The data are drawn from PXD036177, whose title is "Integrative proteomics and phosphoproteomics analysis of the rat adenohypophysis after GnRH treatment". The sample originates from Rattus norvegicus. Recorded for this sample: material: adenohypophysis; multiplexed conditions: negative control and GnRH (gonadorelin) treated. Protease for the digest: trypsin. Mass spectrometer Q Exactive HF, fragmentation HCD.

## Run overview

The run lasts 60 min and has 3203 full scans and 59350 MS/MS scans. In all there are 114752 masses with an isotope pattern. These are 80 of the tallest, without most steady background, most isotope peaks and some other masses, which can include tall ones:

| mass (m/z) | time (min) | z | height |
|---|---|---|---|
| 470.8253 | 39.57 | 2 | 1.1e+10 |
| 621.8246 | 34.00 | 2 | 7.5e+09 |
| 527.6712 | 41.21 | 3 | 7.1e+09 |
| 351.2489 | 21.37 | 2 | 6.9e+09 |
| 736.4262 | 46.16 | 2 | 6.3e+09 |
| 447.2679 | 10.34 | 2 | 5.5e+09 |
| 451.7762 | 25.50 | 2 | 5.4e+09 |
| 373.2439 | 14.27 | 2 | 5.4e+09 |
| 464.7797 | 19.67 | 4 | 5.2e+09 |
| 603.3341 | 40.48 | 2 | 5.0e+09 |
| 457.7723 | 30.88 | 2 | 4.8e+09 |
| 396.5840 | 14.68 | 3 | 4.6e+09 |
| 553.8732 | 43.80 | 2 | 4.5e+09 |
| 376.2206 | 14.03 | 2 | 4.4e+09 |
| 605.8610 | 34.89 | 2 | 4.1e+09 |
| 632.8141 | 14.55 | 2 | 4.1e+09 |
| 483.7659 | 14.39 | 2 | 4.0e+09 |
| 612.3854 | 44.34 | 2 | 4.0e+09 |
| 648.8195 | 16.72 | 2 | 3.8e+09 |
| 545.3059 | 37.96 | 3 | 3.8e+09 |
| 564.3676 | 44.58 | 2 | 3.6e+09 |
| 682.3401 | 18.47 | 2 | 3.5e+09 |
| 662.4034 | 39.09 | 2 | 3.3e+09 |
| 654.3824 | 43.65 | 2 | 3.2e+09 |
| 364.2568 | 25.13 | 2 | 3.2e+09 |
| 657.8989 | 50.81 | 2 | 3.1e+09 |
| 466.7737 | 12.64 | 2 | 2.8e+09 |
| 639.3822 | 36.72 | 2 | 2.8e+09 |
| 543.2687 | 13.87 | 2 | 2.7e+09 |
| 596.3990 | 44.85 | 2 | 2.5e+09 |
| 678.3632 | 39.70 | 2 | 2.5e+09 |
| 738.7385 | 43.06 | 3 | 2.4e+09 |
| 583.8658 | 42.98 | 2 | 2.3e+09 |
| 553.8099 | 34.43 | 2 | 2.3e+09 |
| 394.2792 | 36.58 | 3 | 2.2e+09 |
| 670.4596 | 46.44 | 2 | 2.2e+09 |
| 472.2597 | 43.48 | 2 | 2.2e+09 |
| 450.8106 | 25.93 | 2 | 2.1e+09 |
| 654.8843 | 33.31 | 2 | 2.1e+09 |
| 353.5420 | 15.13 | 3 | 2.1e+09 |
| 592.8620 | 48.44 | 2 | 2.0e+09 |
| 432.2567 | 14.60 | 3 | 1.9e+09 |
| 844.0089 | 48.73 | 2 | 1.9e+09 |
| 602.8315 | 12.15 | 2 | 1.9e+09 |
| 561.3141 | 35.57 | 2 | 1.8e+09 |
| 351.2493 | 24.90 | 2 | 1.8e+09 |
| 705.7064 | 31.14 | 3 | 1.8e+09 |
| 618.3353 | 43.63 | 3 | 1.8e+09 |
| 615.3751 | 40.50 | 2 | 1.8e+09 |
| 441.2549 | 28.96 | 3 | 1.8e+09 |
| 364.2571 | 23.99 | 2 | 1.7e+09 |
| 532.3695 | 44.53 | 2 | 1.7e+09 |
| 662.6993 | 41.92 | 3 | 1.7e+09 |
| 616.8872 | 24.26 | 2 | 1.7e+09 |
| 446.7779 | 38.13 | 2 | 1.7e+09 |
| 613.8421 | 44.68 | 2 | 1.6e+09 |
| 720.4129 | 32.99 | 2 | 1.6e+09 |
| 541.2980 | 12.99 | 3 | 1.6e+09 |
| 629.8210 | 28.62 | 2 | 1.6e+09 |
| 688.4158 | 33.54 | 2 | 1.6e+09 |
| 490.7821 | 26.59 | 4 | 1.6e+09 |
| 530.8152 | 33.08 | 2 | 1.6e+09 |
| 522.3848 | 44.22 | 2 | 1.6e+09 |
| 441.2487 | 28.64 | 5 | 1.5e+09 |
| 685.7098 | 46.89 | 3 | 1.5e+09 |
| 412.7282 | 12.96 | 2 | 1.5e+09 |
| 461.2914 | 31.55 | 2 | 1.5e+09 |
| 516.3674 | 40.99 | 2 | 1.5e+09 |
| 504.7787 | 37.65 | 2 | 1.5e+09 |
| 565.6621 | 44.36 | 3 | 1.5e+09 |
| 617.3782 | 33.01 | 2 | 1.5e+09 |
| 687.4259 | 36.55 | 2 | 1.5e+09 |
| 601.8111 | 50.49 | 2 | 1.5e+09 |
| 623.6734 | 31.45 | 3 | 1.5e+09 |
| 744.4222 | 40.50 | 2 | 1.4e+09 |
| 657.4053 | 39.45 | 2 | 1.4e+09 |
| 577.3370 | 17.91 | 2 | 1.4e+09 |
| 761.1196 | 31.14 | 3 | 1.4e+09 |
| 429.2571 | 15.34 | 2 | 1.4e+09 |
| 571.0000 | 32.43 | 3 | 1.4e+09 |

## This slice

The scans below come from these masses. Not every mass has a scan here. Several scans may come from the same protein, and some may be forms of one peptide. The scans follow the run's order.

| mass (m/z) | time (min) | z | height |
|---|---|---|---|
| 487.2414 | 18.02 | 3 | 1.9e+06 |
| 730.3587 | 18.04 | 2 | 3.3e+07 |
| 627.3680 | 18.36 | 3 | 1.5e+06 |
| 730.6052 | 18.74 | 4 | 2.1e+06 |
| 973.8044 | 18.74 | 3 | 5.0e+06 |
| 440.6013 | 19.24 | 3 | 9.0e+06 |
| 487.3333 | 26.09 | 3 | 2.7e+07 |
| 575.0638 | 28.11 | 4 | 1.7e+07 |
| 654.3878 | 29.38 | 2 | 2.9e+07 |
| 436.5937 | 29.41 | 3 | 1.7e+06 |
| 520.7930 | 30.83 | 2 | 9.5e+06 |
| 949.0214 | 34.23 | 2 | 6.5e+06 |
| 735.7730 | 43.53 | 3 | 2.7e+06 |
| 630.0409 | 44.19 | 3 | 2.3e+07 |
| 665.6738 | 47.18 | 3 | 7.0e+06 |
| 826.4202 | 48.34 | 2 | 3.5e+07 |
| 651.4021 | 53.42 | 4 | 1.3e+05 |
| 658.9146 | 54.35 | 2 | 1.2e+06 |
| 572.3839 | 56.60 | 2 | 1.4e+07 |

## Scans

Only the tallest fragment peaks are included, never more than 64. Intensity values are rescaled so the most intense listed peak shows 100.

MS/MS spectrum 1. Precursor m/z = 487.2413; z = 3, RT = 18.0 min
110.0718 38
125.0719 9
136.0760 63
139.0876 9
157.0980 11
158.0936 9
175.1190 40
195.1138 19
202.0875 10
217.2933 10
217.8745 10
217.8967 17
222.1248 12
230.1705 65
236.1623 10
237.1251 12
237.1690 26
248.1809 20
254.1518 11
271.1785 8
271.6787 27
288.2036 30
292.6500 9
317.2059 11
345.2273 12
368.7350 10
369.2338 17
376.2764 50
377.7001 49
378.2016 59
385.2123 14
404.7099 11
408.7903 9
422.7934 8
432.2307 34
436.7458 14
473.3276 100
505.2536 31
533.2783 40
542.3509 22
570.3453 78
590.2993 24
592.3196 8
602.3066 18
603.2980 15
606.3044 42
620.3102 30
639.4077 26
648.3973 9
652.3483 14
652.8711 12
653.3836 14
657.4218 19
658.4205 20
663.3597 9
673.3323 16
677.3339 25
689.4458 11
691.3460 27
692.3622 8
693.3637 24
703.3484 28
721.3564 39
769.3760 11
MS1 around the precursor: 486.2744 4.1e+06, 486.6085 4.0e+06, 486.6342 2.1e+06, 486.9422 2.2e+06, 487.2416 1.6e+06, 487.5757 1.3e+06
Peaks accounted for: y1+ +R (175.1190), y3+ +VA (345.2273), y4+ +C[Carbamidomethyl] (505.2536), y5+ +T (606.3044), y6+ +Y (769.3760), b2+ +[TMT6plex]-DS (432.2307), b3+ +T (533.2783), b4+ +G (590.2993), b5+ +T (691.3460), y1-NH3+ (158.0936), b5-H2O+ (673.3323), a1+ (317.2059), imm. Y (136.0760), whole tag (230.1705)
Top hit: [TMT6plex]-DSTGTYTC[Carbamidomethyl]VAR
Reliability: 98%
From: Neuronal cell adhesion molecule (Nrcam, P97686)

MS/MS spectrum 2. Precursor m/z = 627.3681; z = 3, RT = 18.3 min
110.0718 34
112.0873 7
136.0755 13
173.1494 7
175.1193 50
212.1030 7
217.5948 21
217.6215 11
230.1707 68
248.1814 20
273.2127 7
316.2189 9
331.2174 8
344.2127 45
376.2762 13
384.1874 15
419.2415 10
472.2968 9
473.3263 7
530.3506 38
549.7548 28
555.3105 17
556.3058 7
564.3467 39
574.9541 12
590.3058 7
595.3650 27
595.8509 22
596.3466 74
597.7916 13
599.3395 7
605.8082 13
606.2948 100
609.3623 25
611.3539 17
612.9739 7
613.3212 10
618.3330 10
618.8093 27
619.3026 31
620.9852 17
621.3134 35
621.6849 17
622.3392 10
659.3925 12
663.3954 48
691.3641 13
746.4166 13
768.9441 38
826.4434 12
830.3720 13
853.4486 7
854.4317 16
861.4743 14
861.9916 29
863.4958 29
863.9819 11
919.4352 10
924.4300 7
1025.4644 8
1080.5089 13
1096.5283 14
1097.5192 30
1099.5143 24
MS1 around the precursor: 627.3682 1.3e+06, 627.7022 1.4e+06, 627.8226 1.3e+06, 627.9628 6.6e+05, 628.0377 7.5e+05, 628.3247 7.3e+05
Peaks accounted for: y1+ +K[TMT6plex] (376.2762), y2+ +P (473.3263), y3+ +G (530.3506), y4+ +E (659.3925), y8++ (663.3954), y10++ +PN (768.9441), b1+ +[TMT6plex]-N (344.2127), b3+ +PN (555.3105), b7++ (611.3539), a1+ (316.2189), whole tag (230.1707)
Top hit: [TMT6plex]-NPNPPK[TMT6plex]DEGPK[TMT6plex]
Reliability: 99%
From: ADAM metallopeptidase domain 23 (Adam23, A0A8I6AMQ9)

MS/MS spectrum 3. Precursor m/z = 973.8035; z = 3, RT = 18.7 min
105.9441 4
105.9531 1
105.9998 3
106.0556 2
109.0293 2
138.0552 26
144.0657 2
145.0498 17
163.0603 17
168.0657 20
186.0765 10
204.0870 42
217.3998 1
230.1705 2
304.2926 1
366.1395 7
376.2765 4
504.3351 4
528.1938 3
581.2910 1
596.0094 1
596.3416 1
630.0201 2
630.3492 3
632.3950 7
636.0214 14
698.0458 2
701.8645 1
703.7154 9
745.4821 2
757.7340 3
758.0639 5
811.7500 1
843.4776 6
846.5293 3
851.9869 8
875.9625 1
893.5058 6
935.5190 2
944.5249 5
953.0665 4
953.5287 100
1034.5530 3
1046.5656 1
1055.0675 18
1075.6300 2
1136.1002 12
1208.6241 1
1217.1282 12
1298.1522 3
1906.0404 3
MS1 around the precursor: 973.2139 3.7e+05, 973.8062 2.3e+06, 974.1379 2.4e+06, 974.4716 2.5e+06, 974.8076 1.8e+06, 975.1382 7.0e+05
Peaks accounted for: y1+ +K[TMT6plex] (376.2765), y2+ +Q (504.3351), y3+ +Q (632.3950), y4+ +I (745.4821), y5+ +T (846.5293), y7+ +TQ (1075.6300), oxonium HexNAc fragment (138.0552), oxonium HexNAc fragment (144.0657), oxonium HexNAc-2H2O (168.0657), oxonium HexNAc-H2O (186.0765), oxonium HexNAc (204.0870), oxonium HexHexNAc (366.1395), oxonium Hex2HexNAc (528.1938), Y1+++ (636.0214), Y2+++ (703.7154), Y3+++ (757.7340), Y4+++ (811.7500), Y0++ (851.9869), Y1++ (953.5287), Y2++ (1055.0675), Y3++ (1136.1002), Y4++ (1217.1282), Y5++ (1298.1522), Y1+ (1906.0404), whole tag (230.1705), Y3+++ M+1 (758.0639)
Top hit: [TMT6plex]-FN[Glycan:HexNAc2Hex5]HTQTIQQK[TMT6plex]
Reliability: 90%
From: Neuronal cell adhesion molecule (Nrcam, P97686)

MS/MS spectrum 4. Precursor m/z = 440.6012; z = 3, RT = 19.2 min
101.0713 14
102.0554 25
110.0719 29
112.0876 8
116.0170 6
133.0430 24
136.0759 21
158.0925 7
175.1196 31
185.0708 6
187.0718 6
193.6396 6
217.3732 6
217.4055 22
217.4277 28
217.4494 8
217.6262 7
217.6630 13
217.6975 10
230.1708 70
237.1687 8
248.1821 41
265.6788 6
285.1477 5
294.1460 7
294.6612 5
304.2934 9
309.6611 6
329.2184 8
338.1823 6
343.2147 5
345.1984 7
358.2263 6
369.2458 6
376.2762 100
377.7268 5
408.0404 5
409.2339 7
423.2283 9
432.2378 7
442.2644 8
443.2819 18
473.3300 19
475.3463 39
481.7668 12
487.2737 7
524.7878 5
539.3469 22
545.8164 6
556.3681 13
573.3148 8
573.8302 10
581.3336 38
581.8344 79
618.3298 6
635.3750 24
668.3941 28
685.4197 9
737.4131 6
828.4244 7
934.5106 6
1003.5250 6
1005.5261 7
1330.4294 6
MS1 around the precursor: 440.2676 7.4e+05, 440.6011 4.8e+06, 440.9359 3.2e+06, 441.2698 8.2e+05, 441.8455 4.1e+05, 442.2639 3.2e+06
Peaks accounted for: y1+ +K[TMT6plex] (376.2762), y2+ +V (475.3463), y3+ +C[Carbamidomethyl] (635.3750), b1++ +[TMT6plex]-R (193.6396), b4+ +LGE (685.4197), b4++ (343.2147), b5++ +C[Carbamidomethyl] (423.2283), b3-NH3+ (539.3469), b4-NH3+ (668.3941), b5-NH3+ (828.4244), imm. E (102.0554), imm. R-NH3 (112.0876), imm. C(cam) (133.0430), whole tag (230.1708)
Top hit: [TMT6plex]-RLGEC[Carbamidomethyl]VK[TMT6plex]
Reliability: 99%
From: Vacuolar protein sorting-associated protein 45 (Vps45, O08700)

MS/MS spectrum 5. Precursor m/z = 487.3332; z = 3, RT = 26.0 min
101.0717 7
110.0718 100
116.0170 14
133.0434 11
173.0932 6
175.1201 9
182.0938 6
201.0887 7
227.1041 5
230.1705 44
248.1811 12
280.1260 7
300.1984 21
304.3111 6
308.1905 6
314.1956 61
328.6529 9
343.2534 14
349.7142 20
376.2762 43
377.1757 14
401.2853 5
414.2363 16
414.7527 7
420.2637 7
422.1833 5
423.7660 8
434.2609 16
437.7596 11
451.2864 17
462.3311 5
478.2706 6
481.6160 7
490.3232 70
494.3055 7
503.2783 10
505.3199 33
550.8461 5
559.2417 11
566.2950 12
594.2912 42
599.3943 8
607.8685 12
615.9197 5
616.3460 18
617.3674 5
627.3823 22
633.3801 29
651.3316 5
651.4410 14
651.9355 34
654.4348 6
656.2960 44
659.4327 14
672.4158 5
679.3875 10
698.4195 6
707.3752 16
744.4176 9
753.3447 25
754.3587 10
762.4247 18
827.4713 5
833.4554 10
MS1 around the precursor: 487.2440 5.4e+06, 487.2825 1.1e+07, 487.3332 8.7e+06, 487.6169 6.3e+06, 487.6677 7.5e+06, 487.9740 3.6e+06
Peaks accounted for: y1+ +K[TMT6plex] (376.2762), y4+ +PSV (659.4327), b3++ +[TMT6plex]-TLK[TMT6plex] (401.2853), whole tag (230.1705)
Top hit: [TMT6plex]-TLK[TMT6plex]PSVK[TMT6plex]
Reliability: 60%
Close rivals: [TMT6plex]-TK[TMT6plex]IPVSK[TMT6plex] (confidence 10%); something unlisted (confidence 30%)
The fragments do not clearly separate these candidates.
From: Serine racemase (Srr, Q76EQ0), if the peptide is right
Likely co-fragmented peptide: [TMT6plex]-GFC[Carbamidomethyl]LPPHC[Carbamidomethyl]SR/3 at m/z 487.24, with y1+ (175.1201), y3+ (422.1833), b2+ (434.2609), y4+ (559.2417), b3+ (594.2912), y5+ (656.2960), b4+ (707.3752), y6+ (753.3447)

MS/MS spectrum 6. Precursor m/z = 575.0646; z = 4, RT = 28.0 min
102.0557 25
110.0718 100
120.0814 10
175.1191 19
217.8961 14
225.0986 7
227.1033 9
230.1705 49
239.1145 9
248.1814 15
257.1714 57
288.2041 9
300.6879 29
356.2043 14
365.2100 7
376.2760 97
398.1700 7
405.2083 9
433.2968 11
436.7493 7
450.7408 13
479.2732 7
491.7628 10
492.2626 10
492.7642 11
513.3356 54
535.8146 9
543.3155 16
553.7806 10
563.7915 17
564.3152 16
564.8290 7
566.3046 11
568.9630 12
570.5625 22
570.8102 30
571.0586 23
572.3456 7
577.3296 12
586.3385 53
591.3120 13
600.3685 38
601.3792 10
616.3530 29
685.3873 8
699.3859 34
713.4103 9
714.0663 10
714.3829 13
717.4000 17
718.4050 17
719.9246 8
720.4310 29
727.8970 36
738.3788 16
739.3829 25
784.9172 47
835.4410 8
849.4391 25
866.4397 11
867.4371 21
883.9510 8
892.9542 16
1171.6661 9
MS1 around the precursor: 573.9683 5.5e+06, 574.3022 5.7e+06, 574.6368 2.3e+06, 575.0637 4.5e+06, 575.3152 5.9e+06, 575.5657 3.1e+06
Peaks accounted for: y1+ +K[TMT6plex] (376.2760), y2+ +H (513.3356), y2++ (257.1714), y3+ +S (600.3685), y3++ (300.6879), y4++ +E (365.2100), y6++ +GN (450.7408), y8++ +PE (563.7915), b6++ (479.2732), b7++ +L (535.8146), b8+ +T (1171.6661), b8++ (586.3385), b10++ +PE (699.3859), b11++ +G (727.8970), b12++ +N (784.9172), b13++ +E (849.4391), b14++ +S (892.9542), y4-H2O++ (356.2043), b8-H2O++ (577.3296), b14-H2O++ (883.9510), precursor-H2O++++ (570.5625), precursor-NH3++++ (570.8102), internal SH (225.0986), internal PE (227.1033), internal PEGN (398.1700), imm. E (102.0557), imm. H (110.0718), imm. F (120.0814), whole tag (230.1705), precursor-NH3++++ M+1 (571.0586)
Top hit: [TMT6plex]-ERPPTFLTPEGNESHK[TMT6plex]
Reliability: 99%
From: Neuronal cell adhesion molecule (Nrcam, P97686)
Likely co-fragmented peptide: [TMT6plex]-ISADTHQFSVTER/3 at m/z 573.97, with y1+ (175.1191), y3+ (405.2083), y5+ (591.3120), b4+ (616.3530), b5+ (717.4000), y6+ (738.3788), y7+ (866.4397)

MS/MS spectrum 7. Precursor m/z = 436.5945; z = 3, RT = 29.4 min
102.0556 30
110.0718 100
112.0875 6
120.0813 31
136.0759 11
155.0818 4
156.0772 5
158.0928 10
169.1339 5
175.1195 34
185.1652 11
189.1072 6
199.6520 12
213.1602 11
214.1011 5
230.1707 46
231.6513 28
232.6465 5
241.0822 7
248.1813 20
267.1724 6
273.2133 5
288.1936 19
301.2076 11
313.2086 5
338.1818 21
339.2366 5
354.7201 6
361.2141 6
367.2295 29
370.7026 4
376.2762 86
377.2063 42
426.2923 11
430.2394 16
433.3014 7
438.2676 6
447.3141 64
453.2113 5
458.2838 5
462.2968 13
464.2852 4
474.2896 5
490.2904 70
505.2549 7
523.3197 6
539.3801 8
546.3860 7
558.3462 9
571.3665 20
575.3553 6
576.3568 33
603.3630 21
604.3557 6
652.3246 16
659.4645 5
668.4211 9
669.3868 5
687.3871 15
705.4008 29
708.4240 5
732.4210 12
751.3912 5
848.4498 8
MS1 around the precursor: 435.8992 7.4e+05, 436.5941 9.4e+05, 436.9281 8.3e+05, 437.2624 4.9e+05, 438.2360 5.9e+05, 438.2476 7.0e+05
Peaks accounted for: y1+ +K[TMT6plex] (376.2762), y2+ +A (447.3141), y3+ +E (576.3568), y4+ +E (705.4008), b1+ +[TMT6plex]-M[Oxidation] (377.2063), b2+ +I (490.2904), b4+ +IE (732.4210), y3-H2O+ (558.3462), y4-H2O+ (687.3871), b2-CH4SO+ (426.2923), b3-CH4SO+ (539.3801), b4-CH4SO+ (668.4211), a2+ (462.2968), imm. E (102.0556), whole tag (230.1707)
Top hit: [TMT6plex]-M[Oxidation]IIEEAK[TMT6plex]
Reliability: 99%
From: T-complex protein 1 subunit epsilon (Cct5, Q68FQ0)

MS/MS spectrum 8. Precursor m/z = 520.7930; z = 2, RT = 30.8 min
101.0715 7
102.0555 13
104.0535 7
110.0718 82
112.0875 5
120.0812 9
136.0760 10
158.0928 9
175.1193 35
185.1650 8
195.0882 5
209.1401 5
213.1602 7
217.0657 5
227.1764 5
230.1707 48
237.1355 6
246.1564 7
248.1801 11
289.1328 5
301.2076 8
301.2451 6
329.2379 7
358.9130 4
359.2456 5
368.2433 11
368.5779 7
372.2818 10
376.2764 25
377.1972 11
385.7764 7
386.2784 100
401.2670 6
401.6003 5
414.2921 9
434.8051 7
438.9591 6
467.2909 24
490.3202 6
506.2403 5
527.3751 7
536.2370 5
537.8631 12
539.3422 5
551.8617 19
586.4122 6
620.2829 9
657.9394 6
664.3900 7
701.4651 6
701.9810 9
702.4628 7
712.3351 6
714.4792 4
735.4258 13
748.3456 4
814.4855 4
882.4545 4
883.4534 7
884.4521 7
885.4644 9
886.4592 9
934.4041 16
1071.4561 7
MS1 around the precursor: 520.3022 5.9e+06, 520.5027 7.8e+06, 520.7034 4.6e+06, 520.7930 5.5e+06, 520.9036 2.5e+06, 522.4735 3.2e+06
Peaks accounted for: y1+ +R (175.1193), y3+ +AM (377.1972), b1+ +[TMT6plex]-V (329.2379), b4+ +STF (664.3900), b5+ +A (735.4258), y1-NH3+ (158.0928), y2-NH3+ (289.1328), a1+ (301.2451), imm. M (104.0535), imm. R-NH3 (112.0875), imm. F (120.0812), whole tag (230.1707)
Top hit: [TMT6plex]-VSTFAMR
Reliability: 85%
Close rivals: something unlisted (confidence 15%)
From: Acyl-coenzyme A thioesterase MBLAC2 (Mblac2, D4A249)
Likely co-fragmented peptide: [TMT6plex]-ALK[TMT6plex]PPHVILVHGEQNEMAR/5 at m/z 520.30, with y2+ (246.1564), b2+ (414.2921), y4+ (506.2403), y5+ (620.2829), y6+ (748.3456), y8+ (934.4041)

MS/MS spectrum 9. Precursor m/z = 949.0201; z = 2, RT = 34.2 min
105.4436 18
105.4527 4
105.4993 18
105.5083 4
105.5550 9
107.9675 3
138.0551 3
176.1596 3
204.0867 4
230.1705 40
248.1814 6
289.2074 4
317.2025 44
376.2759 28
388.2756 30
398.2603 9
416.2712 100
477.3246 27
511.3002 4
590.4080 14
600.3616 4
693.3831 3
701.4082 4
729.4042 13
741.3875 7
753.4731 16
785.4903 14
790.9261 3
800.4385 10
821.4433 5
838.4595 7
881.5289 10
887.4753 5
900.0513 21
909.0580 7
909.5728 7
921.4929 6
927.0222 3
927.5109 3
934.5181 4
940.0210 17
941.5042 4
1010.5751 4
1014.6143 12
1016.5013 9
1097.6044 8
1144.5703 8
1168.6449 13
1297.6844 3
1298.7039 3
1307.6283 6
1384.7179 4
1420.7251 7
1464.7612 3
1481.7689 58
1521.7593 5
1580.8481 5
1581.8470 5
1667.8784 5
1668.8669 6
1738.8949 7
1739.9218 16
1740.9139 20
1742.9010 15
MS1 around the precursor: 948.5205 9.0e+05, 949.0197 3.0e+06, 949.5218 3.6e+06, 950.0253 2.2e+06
Peaks accounted for: y1+ +K[TMT6plex] (376.2759), y2+ +T (477.3246), y3+ +L (590.4080), y4+ +Y (753.4731), y5+ +Q (881.5289), y6+ +E (1010.5751), y7+ +S (1097.6044), y8+ +A (1168.6449), y9+ +E (1297.6844), y10+ +S (1384.7179), y11+ +P (1481.7689), y11++ (741.3875), y12+ +V (1580.8481), y12++ (790.9261), b1+ +[TMT6plex]-S (317.2025), b2+ +V (416.2712), b4+ +PS (600.3616), b5+ +E (729.4042), b6+ +A (800.4385), b7+ +S (887.4753), b8+ +E (1016.5013), b9+ +Q (1144.5703), b10+ +Y (1307.6283), b11+ +L (1420.7251), b12+ +T (1521.7593), b2-H2O+ (398.2603), a1+ (289.2074), a2+ (388.2756), a5+ (701.4082), precursor-H2O++ (940.0210), whole tag (230.1705), y12+ M+1 (1581.8470)
Top hit: [TMT6plex]-SVPSEASEQYLTK[TMT6plex]
Reliability: 99%
From: Neuronal cell adhesion molecule (Nrcam, P97686)

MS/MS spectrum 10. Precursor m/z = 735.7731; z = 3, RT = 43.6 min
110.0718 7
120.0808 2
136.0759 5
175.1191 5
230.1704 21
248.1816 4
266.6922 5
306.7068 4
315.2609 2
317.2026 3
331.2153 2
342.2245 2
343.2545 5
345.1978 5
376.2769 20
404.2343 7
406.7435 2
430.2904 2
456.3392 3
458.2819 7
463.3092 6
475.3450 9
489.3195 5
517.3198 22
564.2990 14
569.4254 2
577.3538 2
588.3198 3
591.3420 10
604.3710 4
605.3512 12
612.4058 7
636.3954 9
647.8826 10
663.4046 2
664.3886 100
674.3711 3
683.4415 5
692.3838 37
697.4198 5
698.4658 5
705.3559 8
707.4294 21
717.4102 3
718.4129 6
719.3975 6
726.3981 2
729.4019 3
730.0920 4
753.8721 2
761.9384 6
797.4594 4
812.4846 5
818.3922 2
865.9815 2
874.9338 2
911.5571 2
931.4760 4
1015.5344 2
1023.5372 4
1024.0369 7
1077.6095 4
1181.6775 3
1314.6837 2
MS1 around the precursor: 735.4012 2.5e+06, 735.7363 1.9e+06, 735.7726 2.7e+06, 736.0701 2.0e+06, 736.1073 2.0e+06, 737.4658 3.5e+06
Peaks accounted for: y1+ +K[TMT6plex] (376.2769), y2+ +V (475.3450), y3+ +H (612.4058), y3++ (306.7068), y4+ +A (683.4415), y4++ (342.2245), y5+ +E (812.4846), y5++ (406.7435), y6+ +V (911.5571), b8+ (1181.6775), b8++ (591.3420), b9++ +L (647.8826), b10++ +V (697.4198), b11++ +E (761.9384), b12++ +A (797.4594), b13++ +H (865.9815), b4-NH3+ (726.3981), precursor-NH3+++ (730.0920), imm. H (110.0718), whole tag (230.1704)
Top hit: [TMT6plex]-VREEVPLELVEAHVK[TMT6plex]
Reliability: 98%
From: SWI/SNF related, matrix associated, actin dependent regulator of chromatin, subfamily c, member 1 (Predicted), isoform CRA_a (Smarcc1, A6I3D4)

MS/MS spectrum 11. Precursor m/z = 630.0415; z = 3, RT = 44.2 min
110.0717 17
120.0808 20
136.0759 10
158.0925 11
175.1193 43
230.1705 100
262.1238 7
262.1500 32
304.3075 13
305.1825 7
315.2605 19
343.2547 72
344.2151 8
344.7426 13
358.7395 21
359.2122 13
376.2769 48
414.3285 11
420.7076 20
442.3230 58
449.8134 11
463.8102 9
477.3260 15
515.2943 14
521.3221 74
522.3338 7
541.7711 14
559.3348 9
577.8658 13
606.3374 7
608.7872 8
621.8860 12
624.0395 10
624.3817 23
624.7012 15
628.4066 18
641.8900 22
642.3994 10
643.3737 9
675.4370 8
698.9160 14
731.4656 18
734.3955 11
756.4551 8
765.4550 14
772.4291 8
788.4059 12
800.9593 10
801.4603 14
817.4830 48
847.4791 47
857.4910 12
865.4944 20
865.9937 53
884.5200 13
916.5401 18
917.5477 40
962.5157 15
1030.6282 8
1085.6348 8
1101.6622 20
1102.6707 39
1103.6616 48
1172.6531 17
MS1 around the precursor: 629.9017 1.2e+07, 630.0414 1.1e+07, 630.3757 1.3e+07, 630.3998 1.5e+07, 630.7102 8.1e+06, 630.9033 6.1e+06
Peaks accounted for: y1+ +R (175.1193), y5+ (606.3374), y6+ +Q (734.3955), y7+ +L (847.4791), y8+ +D (962.5157), y10+ +PI (1172.6531), y11++ +K[TMT6plex] (765.4550), b1+ +[TMT6plex]-E (359.2122), b2++ +K[TMT6plex] (358.7395), b4++ +PI (463.8102), b5++ +D (521.3221), b6++ +L (577.8658), b7++ +Q (641.8900), b8++ +N (698.9160), b10++ +FG (800.9593), y1-NH3+ (158.0925), y11-H2O++ (756.4551), precursor-H2O+++ (624.0395), imm. F (120.0808), whole tag (230.1705), b10++ M+1 (801.4603)
Top hit: [TMT6plex]-EK[TMT6plex]PIDLQNFGLR
Reliability: 99%
From: SWI/SNF related, matrix associated, actin dependent regulator of chromatin, subfamily c, member 1 (Predicted), isoform CRA_a (Smarcc1, A6I3D4)

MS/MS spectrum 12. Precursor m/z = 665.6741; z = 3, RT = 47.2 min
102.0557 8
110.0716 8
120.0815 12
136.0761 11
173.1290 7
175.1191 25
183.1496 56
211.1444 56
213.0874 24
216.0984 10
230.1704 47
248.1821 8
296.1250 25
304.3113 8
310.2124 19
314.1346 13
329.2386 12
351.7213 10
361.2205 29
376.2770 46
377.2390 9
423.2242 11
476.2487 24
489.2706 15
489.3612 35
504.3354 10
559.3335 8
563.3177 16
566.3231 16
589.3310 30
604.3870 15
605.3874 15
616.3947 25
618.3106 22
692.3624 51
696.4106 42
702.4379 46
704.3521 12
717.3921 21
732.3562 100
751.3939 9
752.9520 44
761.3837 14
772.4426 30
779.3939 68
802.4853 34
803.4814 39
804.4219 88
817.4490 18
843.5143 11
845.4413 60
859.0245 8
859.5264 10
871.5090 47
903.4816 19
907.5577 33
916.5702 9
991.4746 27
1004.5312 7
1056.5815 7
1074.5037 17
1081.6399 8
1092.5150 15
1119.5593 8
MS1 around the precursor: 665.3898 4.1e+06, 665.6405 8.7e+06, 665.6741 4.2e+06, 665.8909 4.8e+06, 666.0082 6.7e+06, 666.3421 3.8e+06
Peaks accounted for: y1+ +R (175.1191), y3+ +SV (361.2205), y4+ +D (476.2487), y5+ +L (589.3310), y6+ +Q (717.3921), y7+ +S (804.4219), y8+ +V (903.4816), y9+ +T (1004.5312), y10+ +D (1119.5593), b1+ +[TMT6plex]-F (377.2390), b2+ +W (563.3177), b3+ +E (692.3624), b4+ +S (779.3939), b6+ +PD (991.4746), b7+ +T (1092.5150), b4-H2O+ (761.3837), b7-H2O+ (1074.5037), a4+ (751.3939), internal ESP-H2O (296.1250), internal ESP (314.1346), imm. E (102.0557), imm. F (120.0815), whole tag (230.1704)
Top hit: [TMT6plex]-FWESPDTVSQLDSVR
Reliability: 99%
From: SWI/SNF related, matrix associated, actin dependent regulator of chromatin, subfamily c, member 1 (Predicted), isoform CRA_a (Smarcc1, A6I3D4)
Likely co-fragmented peptide: [TMT6plex]-TDIVGGVPIITPTQK[TMT6plex]/3 at m/z 666.41, with y1+ (376.2770), y2+ (504.3354), b3+ (559.3335), y4+ (702.4379), b6+ (772.4426), y5+ (803.4814), b7+ (871.5090), y6+ (916.5702), b9+ (1081.6399)

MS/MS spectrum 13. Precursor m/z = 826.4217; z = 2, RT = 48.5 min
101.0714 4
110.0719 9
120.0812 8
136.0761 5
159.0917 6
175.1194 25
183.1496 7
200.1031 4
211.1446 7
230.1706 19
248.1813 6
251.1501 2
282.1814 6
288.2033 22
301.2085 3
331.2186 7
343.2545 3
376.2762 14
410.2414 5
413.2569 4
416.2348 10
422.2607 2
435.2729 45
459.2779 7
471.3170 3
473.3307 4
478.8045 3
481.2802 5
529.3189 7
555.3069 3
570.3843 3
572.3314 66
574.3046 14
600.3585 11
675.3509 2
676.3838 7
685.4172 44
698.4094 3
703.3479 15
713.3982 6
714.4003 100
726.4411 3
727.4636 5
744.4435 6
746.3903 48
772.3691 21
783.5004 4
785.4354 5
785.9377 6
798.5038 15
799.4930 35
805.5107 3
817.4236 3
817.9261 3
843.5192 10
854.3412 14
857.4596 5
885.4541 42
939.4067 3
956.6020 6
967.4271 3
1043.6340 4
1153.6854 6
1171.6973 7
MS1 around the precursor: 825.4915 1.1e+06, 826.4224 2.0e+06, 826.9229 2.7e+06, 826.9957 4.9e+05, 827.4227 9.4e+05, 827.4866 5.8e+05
Peaks accounted for: y1+ +R (175.1194), y2+ +L (288.2033), y3+ +F (435.2729), y4+ +H (572.3314), y5+ +L (685.4172), y6+ +I (798.5038), b1+ +[TMT6plex]-T (331.2186), b2+ +Q (459.2779), b3+ +D (574.3046), b4+ +E (703.3479), b5+ +C[Trioxidation] (854.3412), b6+ +I (967.4271), y4-NH3+ (555.3069), a4+ (675.3509), precursor-H2O++ (817.4236), imm. Q (101.0714), imm. H (110.0719), imm. F (120.0812), whole tag (230.1706), precursor-H2O++ M+1 (817.9261)
Top hit: [TMT6plex]-TQDEC[Trioxidation]ILHFLR
Reliability: 90%
From: SWI/SNF related, matrix associated, actin dependent regulator of chromatin, subfamily c, member 1 (Predicted), isoform CRA_a (Smarcc1, A6I3D4)

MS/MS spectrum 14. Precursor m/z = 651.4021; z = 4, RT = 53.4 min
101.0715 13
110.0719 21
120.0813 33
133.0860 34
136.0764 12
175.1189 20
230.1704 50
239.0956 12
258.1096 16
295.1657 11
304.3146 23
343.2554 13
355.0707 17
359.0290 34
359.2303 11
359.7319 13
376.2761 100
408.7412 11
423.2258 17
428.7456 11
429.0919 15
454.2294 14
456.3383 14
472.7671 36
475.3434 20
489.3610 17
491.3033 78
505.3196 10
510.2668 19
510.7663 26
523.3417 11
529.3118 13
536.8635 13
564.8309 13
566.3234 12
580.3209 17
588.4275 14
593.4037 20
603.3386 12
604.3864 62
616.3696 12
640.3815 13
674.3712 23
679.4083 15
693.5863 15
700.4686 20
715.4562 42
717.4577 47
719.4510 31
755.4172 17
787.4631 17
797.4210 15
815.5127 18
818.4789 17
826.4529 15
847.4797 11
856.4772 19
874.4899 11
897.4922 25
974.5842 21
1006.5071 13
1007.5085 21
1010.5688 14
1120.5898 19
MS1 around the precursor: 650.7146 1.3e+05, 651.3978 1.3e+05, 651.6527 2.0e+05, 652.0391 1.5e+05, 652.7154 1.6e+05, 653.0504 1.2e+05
Peaks accounted for: y1+ +K[TMT6plex] (376.2761), y2+ +E (505.3196), y4+ +PL (715.4562), y5++ +K[TMT6plex] (536.8635), y6++ +I (593.4037), y8++ +TL (700.4686), y10++ +TE (815.5127), b3+ +[TMT6plex]-EIM (603.3386), b4+ +A (674.3712), b5+ +L (787.4631), b6+ +S (874.4899), b6-H2O+ (856.4772), whole tag (230.1704)
Top hit: [TMT6plex]-EIMALSVTETLIK[TMT6plex]PLEK[TMT6plex]
Reliability: 99%
From: Rho GTPase-activating protein 10 (Arhgap10, A6IYL0)
Likely co-fragmented peptide: [TMT6plex]-AQHLHQLAADTYK[TMT6plex]/3 at m/z 652.04, with b3+ (566.3234), b4+ (679.4083), y4+ (755.4172), y5+ (826.4529), y6+ (897.4922), y7+ (1010.5688)

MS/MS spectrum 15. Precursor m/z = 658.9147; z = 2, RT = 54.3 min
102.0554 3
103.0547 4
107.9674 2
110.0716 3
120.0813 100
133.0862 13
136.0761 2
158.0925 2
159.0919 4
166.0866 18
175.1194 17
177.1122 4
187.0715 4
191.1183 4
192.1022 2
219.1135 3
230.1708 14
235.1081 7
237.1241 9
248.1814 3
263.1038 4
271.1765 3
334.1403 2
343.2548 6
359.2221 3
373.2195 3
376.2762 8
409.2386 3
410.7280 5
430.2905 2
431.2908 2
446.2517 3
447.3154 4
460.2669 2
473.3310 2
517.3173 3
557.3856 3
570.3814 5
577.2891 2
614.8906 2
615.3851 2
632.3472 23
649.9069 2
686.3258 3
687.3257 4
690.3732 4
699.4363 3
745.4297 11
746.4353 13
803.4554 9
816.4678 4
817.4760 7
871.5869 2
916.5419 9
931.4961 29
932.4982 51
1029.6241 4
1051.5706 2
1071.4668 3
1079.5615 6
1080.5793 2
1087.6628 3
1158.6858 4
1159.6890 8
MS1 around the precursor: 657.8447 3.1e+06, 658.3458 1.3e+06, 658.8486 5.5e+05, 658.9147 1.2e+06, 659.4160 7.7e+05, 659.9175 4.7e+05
Peaks accounted for: y1+ +R (175.1194), y7+ (871.5869), b2+ +[TMT6plex]-SE (446.2517), b3+ +M (577.2891), b4+ +L (690.3732), b5+ +L (803.4554), b6+ +L (916.5419), b7+ +L (1029.6241), y1-NH3+ (158.0925), y2-NH3+ (271.1765), precursor-H2O++ (649.9069), imm. E (102.0554), whole tag (230.1708)
Top hit: [TMT6plex]-SEMLLLLLR
Reliability: 90%
From: Integrator complex subunit 10 (Ints10, A0ABK0M081)

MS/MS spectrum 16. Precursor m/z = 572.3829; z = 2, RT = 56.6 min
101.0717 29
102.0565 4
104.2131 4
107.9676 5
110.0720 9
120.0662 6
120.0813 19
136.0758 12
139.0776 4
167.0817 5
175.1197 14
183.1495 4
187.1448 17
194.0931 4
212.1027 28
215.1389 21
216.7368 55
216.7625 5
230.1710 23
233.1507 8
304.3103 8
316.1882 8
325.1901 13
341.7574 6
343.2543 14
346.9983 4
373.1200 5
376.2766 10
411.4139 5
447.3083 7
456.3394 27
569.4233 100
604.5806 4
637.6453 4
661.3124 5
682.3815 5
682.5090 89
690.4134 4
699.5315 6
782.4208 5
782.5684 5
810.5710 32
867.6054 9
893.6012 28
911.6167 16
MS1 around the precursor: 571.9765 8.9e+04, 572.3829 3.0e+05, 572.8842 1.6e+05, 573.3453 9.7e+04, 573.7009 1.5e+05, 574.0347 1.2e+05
Peaks accounted for: y1+ +T (120.0662), y2+ +L (233.1507), b1+ +[TMT6plex]-I (343.2543), b2+ +L (456.3394), b3+ +L (569.4233), b4+ +L (682.5090), b5+ +Q (810.5710), b6+ +T (911.6167), y1-H2O+ (102.0565), y2-H2O+ (215.1389), y3-H2O+ (316.1882), b6-H2O+ (893.6012), a5+ (782.5684), imm. Q (101.0717), whole tag (230.1710)
Top hit: [TMT6plex]-ILLLQTLT
Reliability: 99%
From: Integrator complex subunit 10 (Ints10, A0ABK0M081)

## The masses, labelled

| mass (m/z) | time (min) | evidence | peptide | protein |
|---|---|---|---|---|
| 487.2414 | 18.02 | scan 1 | [TMT6plex]-DSTGTYTC[Carbamidomethyl]VAR | Nrcam |
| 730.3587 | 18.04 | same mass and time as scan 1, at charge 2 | [TMT6plex]-DSTGTYTC[Carbamidomethyl]VAR | Nrcam |
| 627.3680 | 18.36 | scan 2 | [TMT6plex]-NPNPPK[TMT6plex]DEGPK[TMT6plex] | Adam23 |
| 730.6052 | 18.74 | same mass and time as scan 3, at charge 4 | [TMT6plex]-FN[Glycan:HexNAc2Hex5]HTQTIQQK[TMT6plex] | Nrcam |
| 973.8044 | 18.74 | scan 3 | [TMT6plex]-FN[Glycan:HexNAc2Hex5]HTQTIQQK[TMT6plex] | Nrcam |
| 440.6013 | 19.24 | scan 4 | [TMT6plex]-RLGEC[Carbamidomethyl]VK[TMT6plex] | Vps45 |
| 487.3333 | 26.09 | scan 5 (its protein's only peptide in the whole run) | [TMT6plex]-TLK[TMT6plex]PSVK[TMT6plex] (uncertain) | Srr, if the peptide is right (rests on one peptide) |
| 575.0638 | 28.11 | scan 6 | [TMT6plex]-ERPPTFLTPEGNESHK[TMT6plex] | Nrcam |
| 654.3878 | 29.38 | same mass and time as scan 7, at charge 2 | [TMT6plex]-M[Oxidation]IIEEAK[TMT6plex] | Cct5 |
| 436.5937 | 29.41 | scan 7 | [TMT6plex]-M[Oxidation]IIEEAK[TMT6plex] | Cct5 |
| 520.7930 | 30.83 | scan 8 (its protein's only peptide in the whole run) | [TMT6plex]-VSTFAMR | Mblac2 (rests on one peptide) |
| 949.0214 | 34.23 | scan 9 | [TMT6plex]-SVPSEASEQYLTK[TMT6plex] | Nrcam |
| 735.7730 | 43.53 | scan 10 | [TMT6plex]-VREEVPLELVEAHVK[TMT6plex] | Smarcc1 |
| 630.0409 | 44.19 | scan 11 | [TMT6plex]-EK[TMT6plex]PIDLQNFGLR | Smarcc1 |
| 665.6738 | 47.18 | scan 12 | [TMT6plex]-FWESPDTVSQLDSVR | Smarcc1 |
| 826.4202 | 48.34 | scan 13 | [TMT6plex]-TQDEC[Trioxidation]ILHFLR | Smarcc1 |
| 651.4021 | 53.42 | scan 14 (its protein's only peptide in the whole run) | [TMT6plex]-EIMALSVTETLIK[TMT6plex]PLEK[TMT6plex] | Arhgap10 (rests on one peptide) |
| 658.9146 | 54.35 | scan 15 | [TMT6plex]-SEMLLLLLR | Ints10 |
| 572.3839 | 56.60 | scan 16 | [TMT6plex]-ILLLQTLT | Ints10 |

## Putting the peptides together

- Scans 1, 3, 6 and 9: 4 peptides of Neuronal cell adhesion molecule (Nrcam, P97686). These scans cover residues 222-231, 265-280, 518-528 and 730-742 of its 1214 residues.
- Scans 10, 11, 12 and 13: 4 peptides of SWI/SNF related, matrix associated, actin dependent regulator of chromatin, subfamily c, member 1 (Predicted), isoform CRA_a (Smarcc1, A6I3D4). These scans cover residues 41-55, 590-601, 652-662 and 724-738 of its 1102 residues.
- Scans 15 and 16: 2 peptides of Integrator complex subunit 10 (Ints10, A0ABK0M081). These scans cover residues 182-190 and 808-815 of its 815 residues.